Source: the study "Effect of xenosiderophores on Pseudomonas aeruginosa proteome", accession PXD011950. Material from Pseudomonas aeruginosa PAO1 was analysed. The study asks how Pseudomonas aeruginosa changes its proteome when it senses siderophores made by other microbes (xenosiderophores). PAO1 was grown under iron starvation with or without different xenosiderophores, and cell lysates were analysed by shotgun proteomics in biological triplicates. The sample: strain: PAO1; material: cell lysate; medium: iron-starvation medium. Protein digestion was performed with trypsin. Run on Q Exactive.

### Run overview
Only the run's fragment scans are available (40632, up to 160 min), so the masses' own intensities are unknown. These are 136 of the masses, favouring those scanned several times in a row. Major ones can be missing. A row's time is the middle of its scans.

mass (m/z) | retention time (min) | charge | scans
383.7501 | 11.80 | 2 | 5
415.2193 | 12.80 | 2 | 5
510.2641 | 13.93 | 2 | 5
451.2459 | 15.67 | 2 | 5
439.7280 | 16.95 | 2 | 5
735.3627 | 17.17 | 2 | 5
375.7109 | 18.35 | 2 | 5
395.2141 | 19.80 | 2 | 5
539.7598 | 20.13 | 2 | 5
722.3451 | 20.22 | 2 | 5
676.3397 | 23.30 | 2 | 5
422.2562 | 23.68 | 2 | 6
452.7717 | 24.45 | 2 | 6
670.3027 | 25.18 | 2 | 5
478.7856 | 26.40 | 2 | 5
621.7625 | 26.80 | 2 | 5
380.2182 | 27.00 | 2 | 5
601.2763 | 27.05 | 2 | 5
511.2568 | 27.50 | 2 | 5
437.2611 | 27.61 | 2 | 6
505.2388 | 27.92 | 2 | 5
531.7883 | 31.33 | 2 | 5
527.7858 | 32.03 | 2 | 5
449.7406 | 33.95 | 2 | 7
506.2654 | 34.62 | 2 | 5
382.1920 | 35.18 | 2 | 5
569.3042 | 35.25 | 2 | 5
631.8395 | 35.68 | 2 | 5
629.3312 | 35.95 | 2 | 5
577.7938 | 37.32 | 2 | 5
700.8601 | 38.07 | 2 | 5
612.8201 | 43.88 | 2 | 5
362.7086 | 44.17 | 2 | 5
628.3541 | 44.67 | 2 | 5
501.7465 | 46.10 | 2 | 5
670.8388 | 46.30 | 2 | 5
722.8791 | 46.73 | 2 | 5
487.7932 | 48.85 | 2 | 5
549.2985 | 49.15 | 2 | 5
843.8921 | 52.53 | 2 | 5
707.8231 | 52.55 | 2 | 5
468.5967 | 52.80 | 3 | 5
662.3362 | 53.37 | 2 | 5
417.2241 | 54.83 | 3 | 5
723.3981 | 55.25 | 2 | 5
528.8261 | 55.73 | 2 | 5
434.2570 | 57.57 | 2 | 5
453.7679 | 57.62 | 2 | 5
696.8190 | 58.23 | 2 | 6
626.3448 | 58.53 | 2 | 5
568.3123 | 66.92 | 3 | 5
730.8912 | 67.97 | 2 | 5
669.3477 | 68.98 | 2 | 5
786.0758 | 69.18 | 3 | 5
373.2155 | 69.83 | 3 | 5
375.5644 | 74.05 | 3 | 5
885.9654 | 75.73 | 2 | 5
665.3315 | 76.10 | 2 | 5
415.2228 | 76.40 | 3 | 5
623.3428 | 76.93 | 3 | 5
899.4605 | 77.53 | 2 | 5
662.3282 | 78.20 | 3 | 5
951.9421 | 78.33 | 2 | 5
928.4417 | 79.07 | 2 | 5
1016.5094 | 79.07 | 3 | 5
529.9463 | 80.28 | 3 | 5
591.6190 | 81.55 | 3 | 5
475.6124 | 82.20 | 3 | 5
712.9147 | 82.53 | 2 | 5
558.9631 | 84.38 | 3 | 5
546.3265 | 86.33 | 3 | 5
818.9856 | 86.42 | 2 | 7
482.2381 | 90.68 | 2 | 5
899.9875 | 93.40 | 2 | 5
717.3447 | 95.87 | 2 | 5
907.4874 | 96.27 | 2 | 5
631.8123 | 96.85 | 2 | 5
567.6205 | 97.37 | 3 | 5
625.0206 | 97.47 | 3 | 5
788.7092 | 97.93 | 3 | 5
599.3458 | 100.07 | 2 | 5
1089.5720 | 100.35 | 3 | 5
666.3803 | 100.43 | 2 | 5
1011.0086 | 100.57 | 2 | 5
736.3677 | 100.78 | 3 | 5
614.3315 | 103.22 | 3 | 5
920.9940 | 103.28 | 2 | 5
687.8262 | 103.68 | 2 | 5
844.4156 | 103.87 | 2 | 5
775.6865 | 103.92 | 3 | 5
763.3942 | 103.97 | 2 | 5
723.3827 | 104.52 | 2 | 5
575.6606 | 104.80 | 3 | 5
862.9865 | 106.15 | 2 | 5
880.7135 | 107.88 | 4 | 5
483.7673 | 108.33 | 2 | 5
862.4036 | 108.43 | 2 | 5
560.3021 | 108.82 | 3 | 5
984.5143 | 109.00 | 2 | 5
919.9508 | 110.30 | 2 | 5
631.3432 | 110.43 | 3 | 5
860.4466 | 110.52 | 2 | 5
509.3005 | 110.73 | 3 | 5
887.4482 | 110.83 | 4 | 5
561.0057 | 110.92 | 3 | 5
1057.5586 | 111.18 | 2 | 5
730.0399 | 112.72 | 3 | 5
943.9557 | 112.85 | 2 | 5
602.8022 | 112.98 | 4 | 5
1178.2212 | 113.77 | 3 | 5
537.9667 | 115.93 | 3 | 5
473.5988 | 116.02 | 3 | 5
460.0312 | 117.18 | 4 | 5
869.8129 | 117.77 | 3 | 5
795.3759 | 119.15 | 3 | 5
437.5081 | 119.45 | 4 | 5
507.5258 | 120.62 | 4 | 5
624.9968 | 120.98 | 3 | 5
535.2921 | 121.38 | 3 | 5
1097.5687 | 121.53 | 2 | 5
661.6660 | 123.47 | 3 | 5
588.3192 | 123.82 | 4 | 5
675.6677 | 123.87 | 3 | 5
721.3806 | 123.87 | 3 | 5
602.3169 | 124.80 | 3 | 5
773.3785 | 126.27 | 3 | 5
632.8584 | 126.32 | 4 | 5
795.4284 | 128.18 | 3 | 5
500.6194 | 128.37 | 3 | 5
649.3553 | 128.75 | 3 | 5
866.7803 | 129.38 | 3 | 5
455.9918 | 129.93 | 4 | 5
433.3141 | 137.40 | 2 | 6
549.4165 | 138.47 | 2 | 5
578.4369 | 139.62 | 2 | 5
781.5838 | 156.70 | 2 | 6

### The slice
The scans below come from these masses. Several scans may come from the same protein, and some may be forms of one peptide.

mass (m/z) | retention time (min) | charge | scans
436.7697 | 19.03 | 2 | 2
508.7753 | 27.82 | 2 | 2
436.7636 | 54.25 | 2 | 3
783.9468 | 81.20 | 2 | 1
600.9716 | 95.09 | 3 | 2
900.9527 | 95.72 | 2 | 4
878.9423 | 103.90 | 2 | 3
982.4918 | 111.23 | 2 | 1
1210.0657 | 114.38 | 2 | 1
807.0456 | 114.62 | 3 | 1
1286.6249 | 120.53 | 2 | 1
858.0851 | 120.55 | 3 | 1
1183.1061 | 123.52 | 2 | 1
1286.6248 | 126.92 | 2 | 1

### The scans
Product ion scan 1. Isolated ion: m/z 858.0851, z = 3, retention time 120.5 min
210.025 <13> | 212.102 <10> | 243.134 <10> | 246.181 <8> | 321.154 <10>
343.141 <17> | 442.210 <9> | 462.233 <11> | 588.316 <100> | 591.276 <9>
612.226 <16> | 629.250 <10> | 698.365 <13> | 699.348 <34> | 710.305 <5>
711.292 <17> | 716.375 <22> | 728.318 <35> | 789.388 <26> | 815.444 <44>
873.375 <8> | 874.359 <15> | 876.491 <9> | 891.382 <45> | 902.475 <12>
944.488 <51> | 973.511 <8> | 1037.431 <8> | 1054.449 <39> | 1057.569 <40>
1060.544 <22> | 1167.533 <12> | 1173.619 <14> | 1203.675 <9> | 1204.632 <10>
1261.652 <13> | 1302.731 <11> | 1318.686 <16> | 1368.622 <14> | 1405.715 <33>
Identified fragments:
* 246.181 = y2 +VK
* 588.316 = y5 +PNM
* 716.375 = y6 +Q
* 815.444 = y7 +V
* 944.488 = y8 +E
* 1057.569 = y9 +L
* 1204.632 = y10 +F
* 1261.652 = y11 +G
* 1318.686 = y12 +G
* 1405.715 = y13 +S
* 629.250 = b6
* 728.318 = b7 +V
* 891.382 = b8 +Y
* 1054.449 = b9 +Y
* 1167.533 = b10 +I
* 1368.622 = b13 +SGG
* 699.348 = y6-NH3
* 612.226 = b6-NH3
* 710.305 = b7-H2O
* 711.292 = b7-NH3
* 873.375 = b8-H2O
* 874.359 = b8-NH3
* 1037.431 = b9-NH3
* 212.102 = int PN
* 243.134 = int LE
* 343.141 = int PNM
* 442.210 = int PNMV
Call: QGGEQEVYYISGGFLEVQPNMVK (0.99)
Source protein: ATP synthase epsilon chain (atpC, Q9HT21)

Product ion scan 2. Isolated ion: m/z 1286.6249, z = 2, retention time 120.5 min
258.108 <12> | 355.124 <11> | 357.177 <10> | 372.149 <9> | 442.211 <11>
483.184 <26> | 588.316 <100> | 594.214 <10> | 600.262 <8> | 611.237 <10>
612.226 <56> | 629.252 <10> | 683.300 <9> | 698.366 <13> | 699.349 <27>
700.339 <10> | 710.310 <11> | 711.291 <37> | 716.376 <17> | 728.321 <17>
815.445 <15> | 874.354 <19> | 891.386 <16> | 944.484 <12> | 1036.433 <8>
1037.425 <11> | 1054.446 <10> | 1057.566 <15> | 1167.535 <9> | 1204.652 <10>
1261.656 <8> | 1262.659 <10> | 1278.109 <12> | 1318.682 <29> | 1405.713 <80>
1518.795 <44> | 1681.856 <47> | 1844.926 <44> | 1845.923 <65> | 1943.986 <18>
Same neutral mass as scan 1, in a different charge state and at about the same time. The peaks in common include scan 1's y6, y7, y8, y9, y10, y11, y12 and y13.
Identified fragments:
* 588.316 = y5
* 716.376 = y6 +Q
* 815.445 = y7 +V
* 944.484 = y8 +E
* 1057.566 = y9 +L
* 1204.652 = y10 +F
* 1261.656 = y11 +G
* 1318.682 = y12 +G
* 1405.713 = y13 +S
* 1518.795 = y14 +I
* 1681.856 = y15 +Y
* 1844.926 = y16 +Y
* 1943.986 = y17 +V
* 372.149 = b4
* 629.252 = b6 +QE
* 728.321 = b7 +V
* 891.386 = b8 +Y
* 1054.446 = b9 +Y
* 1167.535 = b10 +I
* 699.349 = y6-NH3
* 355.124 = b4-NH3
* 483.184 = b5-NH3
* 611.237 = b6-H2O
* 612.226 = b6-NH3
* 710.310 = b7-H2O
* 711.291 = b7-NH3
* 874.354 = b8-NH3
* 1036.433 = b9-H2O
* 1037.425 = b9-NH3
* 1278.109 = prec-NH3++
* 258.108 = int EQ
* 357.177 = int QEV
* 442.211 = int PNMV
* 1262.659 = y11 isotope
* 1845.923 = y16 isotope
Call: QGGEQEVYYISGGFLEVQPNMVK (0.99)
Source protein: ATP synthase epsilon chain (atpC, Q9HT21)

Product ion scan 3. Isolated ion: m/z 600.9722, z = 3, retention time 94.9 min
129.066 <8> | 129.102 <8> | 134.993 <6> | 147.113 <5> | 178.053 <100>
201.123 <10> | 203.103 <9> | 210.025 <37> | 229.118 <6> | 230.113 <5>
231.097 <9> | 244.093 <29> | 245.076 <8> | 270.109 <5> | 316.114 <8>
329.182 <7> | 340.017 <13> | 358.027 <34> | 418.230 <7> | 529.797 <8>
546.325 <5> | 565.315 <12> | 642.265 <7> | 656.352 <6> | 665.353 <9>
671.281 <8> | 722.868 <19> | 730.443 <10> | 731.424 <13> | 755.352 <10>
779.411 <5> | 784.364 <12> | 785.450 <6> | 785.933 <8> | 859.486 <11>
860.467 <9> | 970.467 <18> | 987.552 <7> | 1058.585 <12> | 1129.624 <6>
Identified fragments:
* 147.113 = y1 +K
* 418.230 = y4 +AAE
* 546.325 = y5 +K
* 730.443 = y7 +AL
* 859.486 = y8 +E
* 987.552 = y9 +Q
* 1058.585 = y10 +A
* 529.797 = y10++
* 1129.624 = y11 +A
* 565.315 = y11++
* 665.353 = y13++ +EA
* 722.868 = y14++ +D
* 779.411 = y15++ +L
* 129.066 = b2 +AG
* 244.093 = b3 +D
* 129.102 = y1-H2O
* 329.182 = y3-H2O
* 656.352 = y13-H2O++
* 316.114 = int DEA
Call: AGDLDEAAAQEALKAAEK (0.99)
Source protein: ATP synthase epsilon chain (atpC, Q9HT21)

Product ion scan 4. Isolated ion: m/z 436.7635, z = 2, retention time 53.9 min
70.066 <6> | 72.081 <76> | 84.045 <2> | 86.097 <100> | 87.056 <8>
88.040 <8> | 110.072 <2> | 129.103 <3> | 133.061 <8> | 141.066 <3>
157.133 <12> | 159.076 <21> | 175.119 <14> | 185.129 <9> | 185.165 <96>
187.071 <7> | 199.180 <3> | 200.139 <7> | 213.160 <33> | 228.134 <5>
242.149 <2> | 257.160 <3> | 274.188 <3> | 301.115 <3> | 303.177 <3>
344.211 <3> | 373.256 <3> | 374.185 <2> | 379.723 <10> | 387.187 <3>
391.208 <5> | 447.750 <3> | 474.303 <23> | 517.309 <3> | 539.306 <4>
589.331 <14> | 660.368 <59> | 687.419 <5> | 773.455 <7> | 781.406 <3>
Identified fragments:
* 175.119 = y1 +R
* 274.188 = y2 +V
* 373.256 = y3 +V
* 474.303 = y4 +T
* 589.331 = y5 +D
* 660.368 = y6 +A
* 773.455 = y7 +L
* 213.160 = b2 +VL
* 257.160 = y2-NH3
* 185.165 = a2
* 157.133 = int LA-CO
* 159.076 = int AD-CO
* 185.129 = int LA
* 187.071 = int AD
* 387.187 = int ADTV
* 72.081 = immonium V
* 86.097 = immonium L/I
* 88.040 = immonium D
Call: VLADTVVR (0.99)
Source protein: ATP synthase epsilon chain (atpC, Q9HT21)

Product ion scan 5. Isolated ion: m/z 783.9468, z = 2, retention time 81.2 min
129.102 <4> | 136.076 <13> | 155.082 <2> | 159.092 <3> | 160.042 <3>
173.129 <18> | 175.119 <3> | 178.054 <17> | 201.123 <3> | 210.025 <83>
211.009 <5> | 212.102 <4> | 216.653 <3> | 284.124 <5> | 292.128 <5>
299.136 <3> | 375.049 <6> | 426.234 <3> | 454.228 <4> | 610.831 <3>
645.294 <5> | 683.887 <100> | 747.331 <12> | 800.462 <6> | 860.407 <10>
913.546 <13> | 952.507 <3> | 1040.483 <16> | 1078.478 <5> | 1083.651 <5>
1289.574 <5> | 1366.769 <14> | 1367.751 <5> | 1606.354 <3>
Identified fragments:
* 800.462 = y7
* 913.546 = y8 +I
* 1083.651 = y10 +GL
* 1366.769 = y13 +PGE
* 683.887 = y13++
* 201.123 = b2 +TV
* 129.102 = y1-H2O
* 173.129 = a2
* 155.082 = int PG
* 284.124 = int PGE
* 454.228 = int PGEGL
Call: TVPGEGLIIRPSAEK (0.90)
Source protein: UDP-N-acetylmuramate--L-alanyl-gamma-D-glutamyl-meso-2,6-diaminoheptandioate ligase (mpl, Q9HX07)

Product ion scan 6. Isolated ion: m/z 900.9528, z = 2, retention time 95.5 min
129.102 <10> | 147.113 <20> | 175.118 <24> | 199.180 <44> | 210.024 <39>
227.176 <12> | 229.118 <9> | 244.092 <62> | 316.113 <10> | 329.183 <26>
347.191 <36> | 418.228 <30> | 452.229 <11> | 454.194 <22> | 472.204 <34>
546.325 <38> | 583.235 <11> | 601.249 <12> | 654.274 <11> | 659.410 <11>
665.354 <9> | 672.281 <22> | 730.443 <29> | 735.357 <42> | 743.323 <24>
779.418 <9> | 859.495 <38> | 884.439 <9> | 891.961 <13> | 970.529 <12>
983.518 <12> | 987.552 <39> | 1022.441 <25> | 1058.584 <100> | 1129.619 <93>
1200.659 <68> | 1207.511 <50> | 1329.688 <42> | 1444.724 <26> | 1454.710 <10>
Same neutral mass as scan 3, at another charge. The peaks in common include scan 3's y5, y7, y8, y9, y10, y11, y13++ and y15++.
Identified fragments:
* 147.113 = y1 +K
* 347.191 = y3 +AE
* 418.228 = y4 +A
* 546.325 = y5 +K
* 659.410 = y6 +L
* 730.443 = y7 +A
* 859.495 = y8 +E
* 987.552 = y9 +Q
* 1058.584 = y10 +A
* 1129.619 = y11 +A
* 1200.659 = y12 +A
* 1329.688 = y13 +E
* 665.354 = y13++
* 1444.724 = y14 +D
* 779.418 = y15++ +L
* 244.092 = b3 +AGD
* 472.204 = b5 +LD
* 601.249 = b6 +E
* 672.281 = b7 +A
* 743.323 = b8 +A
* 1454.710 = b15
* 129.102 = y1-H2O
* 329.183 = y3-H2O
* 970.529 = y9-NH3
* 454.194 = b5-H2O
* 583.235 = b6-H2O
* 654.274 = b7-H2O
* 891.961 = prec-H2O++
* 229.118 = int DL
* 316.113 = int DEA
Call: AGDLDEAAAQEALKAAEK (0.99)
Source protein: ATP synthase epsilon chain (atpC, Q9HT21)

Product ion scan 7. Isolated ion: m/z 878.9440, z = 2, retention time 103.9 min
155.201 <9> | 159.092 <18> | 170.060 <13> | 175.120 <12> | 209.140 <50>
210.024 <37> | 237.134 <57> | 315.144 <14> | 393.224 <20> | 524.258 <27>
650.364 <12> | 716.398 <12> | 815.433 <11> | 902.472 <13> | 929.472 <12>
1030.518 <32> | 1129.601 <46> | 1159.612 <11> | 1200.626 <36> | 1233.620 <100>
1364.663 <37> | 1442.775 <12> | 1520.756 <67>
Identified fragments:
* 175.120 = y1 +R
* 1233.620 = y12
* 1364.663 = y13 +M
* 1520.756 = y15 +GV
* 237.134 = b2 +HV
* 393.224 = b4 +GV
* 524.258 = b5 +M
* 209.140 = a2
Call: HVGVMPSQGAAALSEFR (0.90)
Source protein: UDP-N-acetylmuramate--L-alanyl-gamma-D-glutamyl-meso-2,6-diaminoheptandioate ligase (mpl, Q9HX07)

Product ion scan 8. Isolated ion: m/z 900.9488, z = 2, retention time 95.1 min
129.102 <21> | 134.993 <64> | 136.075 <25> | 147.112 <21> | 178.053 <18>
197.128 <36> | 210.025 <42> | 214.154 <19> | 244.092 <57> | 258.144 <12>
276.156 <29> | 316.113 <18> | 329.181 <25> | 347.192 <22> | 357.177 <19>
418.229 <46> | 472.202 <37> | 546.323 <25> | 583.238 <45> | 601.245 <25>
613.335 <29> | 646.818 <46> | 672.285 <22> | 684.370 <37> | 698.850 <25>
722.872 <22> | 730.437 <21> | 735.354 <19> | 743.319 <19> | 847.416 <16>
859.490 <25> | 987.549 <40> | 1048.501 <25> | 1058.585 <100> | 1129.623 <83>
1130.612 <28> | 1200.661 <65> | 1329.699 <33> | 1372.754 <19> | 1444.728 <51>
Same precursor as scan 6 and at about the same time. The peaks in common include scan 6's y7, y8, y9, y10, y11, y12, y13 and y14.
Identified fragments:
* 147.112 = y1 +K
* 276.156 = y2 +E
* 347.192 = y3 +A
* 418.229 = y4 +A
* 546.323 = y5 +K
* 730.437 = y7 +AL
* 859.490 = y8 +E
* 987.549 = y9 +Q
* 1058.585 = y10 +A
* 1129.623 = y11 +A
* 1200.661 = y12 +A
* 1329.699 = y13 +E
* 1444.728 = y14 +D
* 722.872 = y14++
* 244.092 = b3 +AGD
* 357.177 = b4 +L
* 472.202 = b5 +D
* 601.245 = b6 +E
* 672.285 = b7 +A
* 743.319 = b8 +A
* 129.102 = y1-H2O
* 258.144 = y2-H2O
* 329.181 = y3-H2O
* 583.238 = b6-H2O
* 316.113 = int DEA
Call: AGDLDEAAAQEALKAAEK (0.99)
Source protein: ATP synthase epsilon chain (atpC, Q9HT21)

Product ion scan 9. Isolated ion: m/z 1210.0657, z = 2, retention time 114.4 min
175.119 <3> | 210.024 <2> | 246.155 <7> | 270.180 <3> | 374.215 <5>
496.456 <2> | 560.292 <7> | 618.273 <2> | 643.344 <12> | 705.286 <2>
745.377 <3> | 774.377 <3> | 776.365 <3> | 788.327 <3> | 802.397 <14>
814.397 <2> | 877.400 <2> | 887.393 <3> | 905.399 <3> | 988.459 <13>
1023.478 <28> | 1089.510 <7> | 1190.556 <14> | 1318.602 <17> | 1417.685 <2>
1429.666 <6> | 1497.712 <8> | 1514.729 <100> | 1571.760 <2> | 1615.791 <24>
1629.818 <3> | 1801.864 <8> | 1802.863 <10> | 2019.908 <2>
Identified fragments:
* 175.119 = y1 +R
* 246.155 = y2 +A
* 374.215 = y3 +Q
* 560.292 = y4 +W
* 745.377 = y6 +GQ
* 802.397 = y7 +G
* 988.459 = y9 +GE
* 1089.510 = y10 +T
* 1190.556 = y11 +T
* 1318.602 = y12 +Q
* 1417.685 = y13 +V
* 1514.729 = y14 +P
* 1615.791 = y15 +T
* 1801.864 = y16 +W
* 270.180 = b3 +VLG
* 618.273 = b6 +MGC(+57.02)
* 905.399 = b8 +WT
* 1497.712 = y14-NH3
* 887.393 = b8-H2O
* 877.400 = a8
* 1802.863 = y16 isotope
Call: VLGMGC(+57.02)WTPVQTTGEGGQWQAR (0.99)
Source protein: UDP-N-acetylmuramate--L-alanyl-gamma-D-glutamyl-meso-2,6-diaminoheptandioate ligase (mpl, Q9HX07)

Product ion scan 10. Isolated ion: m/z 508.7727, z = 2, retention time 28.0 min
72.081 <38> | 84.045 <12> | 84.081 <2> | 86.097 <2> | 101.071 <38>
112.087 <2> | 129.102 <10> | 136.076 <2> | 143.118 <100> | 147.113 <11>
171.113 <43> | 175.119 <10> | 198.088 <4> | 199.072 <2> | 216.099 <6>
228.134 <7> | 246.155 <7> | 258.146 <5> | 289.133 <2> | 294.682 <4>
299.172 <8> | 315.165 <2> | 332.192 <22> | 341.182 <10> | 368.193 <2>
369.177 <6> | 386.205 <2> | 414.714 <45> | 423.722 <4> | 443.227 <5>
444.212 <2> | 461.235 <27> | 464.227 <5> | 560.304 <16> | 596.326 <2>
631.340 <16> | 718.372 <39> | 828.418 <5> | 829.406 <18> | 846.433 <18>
Identified fragments:
* 147.113 = y1 +K
* 332.192 = y3 +GQ
* 461.235 = y4 +E
* 560.304 = y5 +V
* 631.340 = y6 +A
* 718.372 = y7 +S
* 846.433 = y8 +Q
* 423.722 = y8++
* 171.113 = b2 +AV
* 299.172 = b3 +Q
* 386.205 = b4 +S
* 129.102 = y1-H2O
* 258.146 = y2-NH3
* 315.165 = y3-NH3
* 443.227 = y4-H2O
* 444.212 = y4-NH3
* 828.418 = y8-H2O
* 829.406 = y8-NH3
* 414.714 = y8-H2O++
* 368.193 = b4-H2O
* 369.177 = b4-NH3
* 143.118 = a2
* 198.088 = int QS-H2O
* 216.099 = int QS
* 228.134 = int VQ
* 72.081 = immonium V
* 84.045 = immonium E-H2O
* 84.081 = immonium K-NH3
* 101.071 = immonium Q
Call: AVQSAVEGQK (0.99)
Source protein: NAD/NADP-dependent betaine aldehyde dehydrogenase (betB, Q9HTJ1)

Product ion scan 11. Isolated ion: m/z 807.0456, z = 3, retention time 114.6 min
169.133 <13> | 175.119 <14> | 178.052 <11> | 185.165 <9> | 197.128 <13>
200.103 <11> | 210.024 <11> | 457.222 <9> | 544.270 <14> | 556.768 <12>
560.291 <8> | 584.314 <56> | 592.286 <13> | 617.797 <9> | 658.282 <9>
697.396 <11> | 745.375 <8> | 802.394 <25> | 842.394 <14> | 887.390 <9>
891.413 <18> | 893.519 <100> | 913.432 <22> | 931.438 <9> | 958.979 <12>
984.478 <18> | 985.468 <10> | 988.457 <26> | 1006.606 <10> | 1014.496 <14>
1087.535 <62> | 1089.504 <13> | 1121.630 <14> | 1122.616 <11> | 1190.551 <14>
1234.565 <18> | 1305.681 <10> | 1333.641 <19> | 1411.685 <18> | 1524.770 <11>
Same neutral mass as scan 9, in a different charge state and at about the same time. Recurring here: scan 9's y1, y4, y6, y7, y9, y10 and y11.
Identified fragments:
* 175.119 = y1 +R
* 560.291 = y4 +WQA
* 745.375 = y6 +GQ
* 802.394 = y7 +G
* 931.438 = y8 +E
* 988.457 = y9 +G
* 1089.504 = y10 +T
* 1190.551 = y11 +T
* 913.432 = y8-H2O
* 887.390 = b8-H2O
* 185.165 = a2
Call: VLGMGC(+57.02)WTPVQTTGEGGQWQAR (0.90)
Source protein: UDP-N-acetylmuramate--L-alanyl-gamma-D-glutamyl-meso-2,6-diaminoheptandioate ligase (mpl, Q9HX07)

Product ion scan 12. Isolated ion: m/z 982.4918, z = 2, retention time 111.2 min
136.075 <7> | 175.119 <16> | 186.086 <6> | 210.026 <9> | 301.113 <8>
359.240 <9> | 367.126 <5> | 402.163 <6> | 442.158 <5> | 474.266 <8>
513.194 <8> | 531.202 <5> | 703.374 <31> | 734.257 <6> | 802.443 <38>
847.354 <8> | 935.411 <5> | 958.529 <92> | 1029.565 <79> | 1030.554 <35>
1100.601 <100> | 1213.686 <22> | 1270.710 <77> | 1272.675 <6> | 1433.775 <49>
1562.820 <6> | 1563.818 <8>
Identified fragments:
* 175.119 = y1 +R
* 359.240 = y3 +LA
* 474.266 = y4 +D
* 703.374 = y6 +TQ
* 802.443 = y7 +V
* 958.529 = y9 +GV
* 1029.565 = y10 +A
* 1100.601 = y11 +A
* 1213.686 = y12 +L
* 1270.710 = y13 +G
* 1433.775 = y14 +Y
* 1562.820 = y15 +E
* 186.086 = b2 +AN
* 301.113 = b3 +D
* 402.163 = b4 +T
* 531.202 = b5 +E
* 935.411 = b9
* 513.194 = b5-H2O
* 734.257 = b7-NH3
* 847.354 = b8-NH3
* 136.075 = immonium Y
* 1563.818 = y15 isotope
Call: ANDTEYGLAAGVVTQDLAR (0.99)
Source protein: NAD/NADP-dependent betaine aldehyde dehydrogenase (betB, Q9HTJ1)

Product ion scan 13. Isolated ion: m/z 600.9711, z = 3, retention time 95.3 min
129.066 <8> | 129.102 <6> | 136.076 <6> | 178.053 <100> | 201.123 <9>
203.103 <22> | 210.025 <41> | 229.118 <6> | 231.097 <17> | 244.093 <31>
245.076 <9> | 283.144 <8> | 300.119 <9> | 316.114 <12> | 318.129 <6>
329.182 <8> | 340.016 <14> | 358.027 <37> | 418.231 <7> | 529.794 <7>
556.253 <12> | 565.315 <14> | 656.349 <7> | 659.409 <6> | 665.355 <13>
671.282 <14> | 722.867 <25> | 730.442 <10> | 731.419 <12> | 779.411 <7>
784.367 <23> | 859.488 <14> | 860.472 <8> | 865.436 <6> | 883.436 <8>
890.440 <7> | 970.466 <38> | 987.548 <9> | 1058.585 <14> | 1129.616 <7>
The same neutral mass as scan 6, in a different charge state and at about the same time. Recurring here: that scan's y6, y7, y8, y9, y10, y11, y13++ and y15++.
Identified fragments:
* 418.231 = y4
* 659.409 = y6 +LK
* 730.442 = y7 +A
* 859.488 = y8 +E
* 987.548 = y9 +Q
* 1058.585 = y10 +A
* 529.794 = y10++
* 1129.616 = y11 +A
* 565.315 = y11++
* 665.355 = y13++ +EA
* 722.867 = y14++ +D
* 779.411 = y15++ +L
* 865.436 = y17++ +GD
* 129.066 = b2 +AG
* 244.093 = b3 +D
* 129.102 = y1-H2O
* 329.182 = y3-H2O
* 656.349 = y13-H2O++
* 316.114 = int DEA
Call: AGDLDEAAAQEALKAAEK (0.99)
Source protein: ATP synthase epsilon chain (atpC, Q9HT21)

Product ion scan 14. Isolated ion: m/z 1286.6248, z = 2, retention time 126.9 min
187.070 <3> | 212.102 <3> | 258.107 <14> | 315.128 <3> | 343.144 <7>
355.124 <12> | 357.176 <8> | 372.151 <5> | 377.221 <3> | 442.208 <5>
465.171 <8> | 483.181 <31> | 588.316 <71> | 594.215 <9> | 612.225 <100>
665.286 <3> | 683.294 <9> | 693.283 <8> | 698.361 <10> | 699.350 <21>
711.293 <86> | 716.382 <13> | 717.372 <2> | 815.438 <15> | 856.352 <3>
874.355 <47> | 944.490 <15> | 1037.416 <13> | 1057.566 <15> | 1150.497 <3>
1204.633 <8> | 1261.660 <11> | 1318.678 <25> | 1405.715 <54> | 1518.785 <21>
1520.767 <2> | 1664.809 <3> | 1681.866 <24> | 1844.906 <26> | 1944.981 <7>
The same precursor as scan 2, but 6 min later. The peaks in common include that scan's y9, y10, y11, y12, y13, y14, y15 and y16.
Identified fragments:
* 377.221 = y3 +MVK
* 588.316 = y5 +PN
* 716.382 = y6 +Q
* 815.438 = y7 +V
* 944.490 = y8 +E
* 1057.566 = y9 +L
* 1204.633 = y10 +F
* 1261.660 = y11 +G
* 1318.678 = y12 +G
* 1405.715 = y13 +S
* 1518.785 = y14 +I
* 1681.866 = y15 +Y
* 1844.906 = y16 +Y
* 372.151 = b4
* 699.350 = y6-NH3
* 1664.809 = y15-NH3
* 355.124 = b4-NH3
* 483.181 = b5-NH3
* 612.225 = b6-NH3
* 711.293 = b7-NH3
* 874.355 = b8-NH3
* 1037.416 = b9-NH3
* 1150.497 = b10-NH3
* 187.070 = int GE
* 212.102 = int PN
* 258.107 = int EQ
* 315.128 = int GEQ
* 343.144 = int PNM
* 357.176 = int QEV
* 442.208 = int PNMV
Call: QGGEQEVYYISGGFLEVQPNMVK (0.99)
Source protein: ATP synthase epsilon chain (atpC, Q9HT21)

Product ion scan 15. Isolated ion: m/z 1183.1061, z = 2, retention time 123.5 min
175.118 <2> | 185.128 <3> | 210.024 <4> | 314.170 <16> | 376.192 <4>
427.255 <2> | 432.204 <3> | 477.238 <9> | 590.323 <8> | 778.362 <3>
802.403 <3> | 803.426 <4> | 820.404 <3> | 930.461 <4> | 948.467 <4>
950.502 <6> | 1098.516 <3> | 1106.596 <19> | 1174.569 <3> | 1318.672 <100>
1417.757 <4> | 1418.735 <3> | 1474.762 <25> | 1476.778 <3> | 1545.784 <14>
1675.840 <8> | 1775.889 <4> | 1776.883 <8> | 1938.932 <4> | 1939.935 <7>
Identified fragments:
* 175.118 = y1 +R
* 376.192 = y4 +GSG
* 477.238 = y5 +T
* 803.426 = y8 +NVL
* 950.502 = y9 +F
* 1106.596 = y11 +GV
* 1318.672 = y13 +PD
* 1417.757 = y14 +V
* 1474.762 = y15 +G
* 1545.784 = y16 +A
* 1938.932 = y19 +YTE
* 185.128 = b2 +LA
* 314.170 = b3 +E
* 427.255 = b4 +I
* 590.323 = b5 +Y
* 820.404 = b7 +TE
* 948.467 = b9 +AG
* 1775.889 = b17
* 802.403 = b7-H2O
* 930.461 = b9-H2O
* 1174.569 = prec-NH3++
* 1776.883 = b17 isotope
* 1939.935 = y19 isotope
Call: LAEIYTEAGVPDGVFNVLTGSGR (0.99)
Source protein: NAD/NADP-dependent betaine aldehyde dehydrogenase (betB, Q9HTJ1)

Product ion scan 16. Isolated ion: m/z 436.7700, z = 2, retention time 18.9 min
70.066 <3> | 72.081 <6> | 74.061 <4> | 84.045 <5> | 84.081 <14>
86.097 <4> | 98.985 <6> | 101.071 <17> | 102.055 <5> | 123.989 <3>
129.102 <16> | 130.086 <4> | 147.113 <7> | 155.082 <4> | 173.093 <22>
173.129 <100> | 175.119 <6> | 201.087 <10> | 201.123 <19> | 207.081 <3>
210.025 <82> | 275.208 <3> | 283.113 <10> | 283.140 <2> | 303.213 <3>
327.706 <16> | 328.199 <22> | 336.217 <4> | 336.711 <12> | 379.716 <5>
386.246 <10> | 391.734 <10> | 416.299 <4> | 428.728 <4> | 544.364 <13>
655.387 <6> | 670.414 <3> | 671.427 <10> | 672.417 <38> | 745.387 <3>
Identified fragments:
* 147.113 = y1 +K
* 303.213 = y2 +R
* 416.299 = y3 +L
* 672.417 = y5 +QQ
* 336.711 = y5++
* 386.246 = y6++ +V
* 201.123 = b2 +TV
* 129.102 = y1-H2O
* 130.086 = y1-NH3
* 655.387 = y5-NH3
* 328.199 = y5-NH3++
* 74.061 = a1
* 173.129 = a2
* 72.081 = immonium V
* 84.045 = immonium Q-NH3
* 84.081 = immonium K-NH3
* 86.097 = immonium L/I
* 101.071 = immonium Q
Call: TVQQLRK (0.99)
Source protein: ATP synthase epsilon chain (atpC, Q9HT21)

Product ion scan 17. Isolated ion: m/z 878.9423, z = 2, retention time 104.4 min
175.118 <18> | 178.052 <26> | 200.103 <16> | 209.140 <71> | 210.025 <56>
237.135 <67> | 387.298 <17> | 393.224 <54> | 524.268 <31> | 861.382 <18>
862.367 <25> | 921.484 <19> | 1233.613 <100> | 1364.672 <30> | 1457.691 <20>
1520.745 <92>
Same precursor as scan 7 and at about the same time. Shared peaks include scan 7's b2, b4, b5, y1, y12, y13 and y15.
Identified fragments:
* 175.118 = y1 +R
* 921.484 = y9
* 1233.613 = y12 +PSQ
* 1364.672 = y13 +M
* 1520.745 = y15 +GV
* 237.135 = b2 +HV
* 393.224 = b4 +GV
* 524.268 = b5 +M
* 209.140 = a2
* 200.103 = int GAA
Call: HVGVMPSQGAAALSEFR (0.90)
Source protein: UDP-N-acetylmuramate--L-alanyl-gamma-D-glutamyl-meso-2,6-diaminoheptandioate ligase (mpl, Q9HX07)

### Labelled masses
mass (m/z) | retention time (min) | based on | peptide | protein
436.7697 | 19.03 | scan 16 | TVQQLRK | atpC
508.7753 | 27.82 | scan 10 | AVQSAVEGQK | betB
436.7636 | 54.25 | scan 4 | VLADTVVR | atpC
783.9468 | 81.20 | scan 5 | TVPGEGLIIRPSAEK | mpl
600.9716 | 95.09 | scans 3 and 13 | AGDLDEAAAQEALKAAEK | atpC
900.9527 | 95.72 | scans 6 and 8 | AGDLDEAAAQEALKAAEK | atpC
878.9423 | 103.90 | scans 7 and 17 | HVGVMPSQGAAALSEFR | mpl
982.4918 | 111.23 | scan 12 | ANDTEYGLAAGVVTQDLAR | betB
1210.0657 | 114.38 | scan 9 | VLGMGC(+57.02)WTPVQTTGEGGQWQAR | mpl
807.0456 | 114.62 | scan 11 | VLGMGC(+57.02)WTPVQTTGEGGQWQAR | mpl
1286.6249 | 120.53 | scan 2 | QGGEQEVYYISGGFLEVQPNMVK | atpC
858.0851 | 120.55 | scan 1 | QGGEQEVYYISGGFLEVQPNMVK | atpC
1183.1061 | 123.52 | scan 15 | LAEIYTEAGVPDGVFNVLTGSGR | betB
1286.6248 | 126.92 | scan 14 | QGGEQEVYYISGGFLEVQPNMVK | atpC

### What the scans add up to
- Scans 1, 2, 3, 4, 6, 8, 13, 14 and 16: 4 peptides of ATP synthase epsilon chain (atpC, Q9HT21). These scans cover residues 56-104 and 131-137 of its 141 residues.
- Scans 5, 7, 9, 11 and 17: 3 peptides of UDP-N-acetylmuramate--L-alanyl-gamma-D-glutamyl-meso-2,6-diaminoheptandioate ligase (mpl, Q9HX07). These scans cover residues 210-224, 229-250 and 293-309 of its 451 residues.
- Scans 10, 12 and 15: 3 peptides of NAD/NADP-dependent betaine aldehyde dehydrogenase (betB, Q9HTJ1). These scans cover residues 49-58, 188-210 and 408-426 of its 490 residues.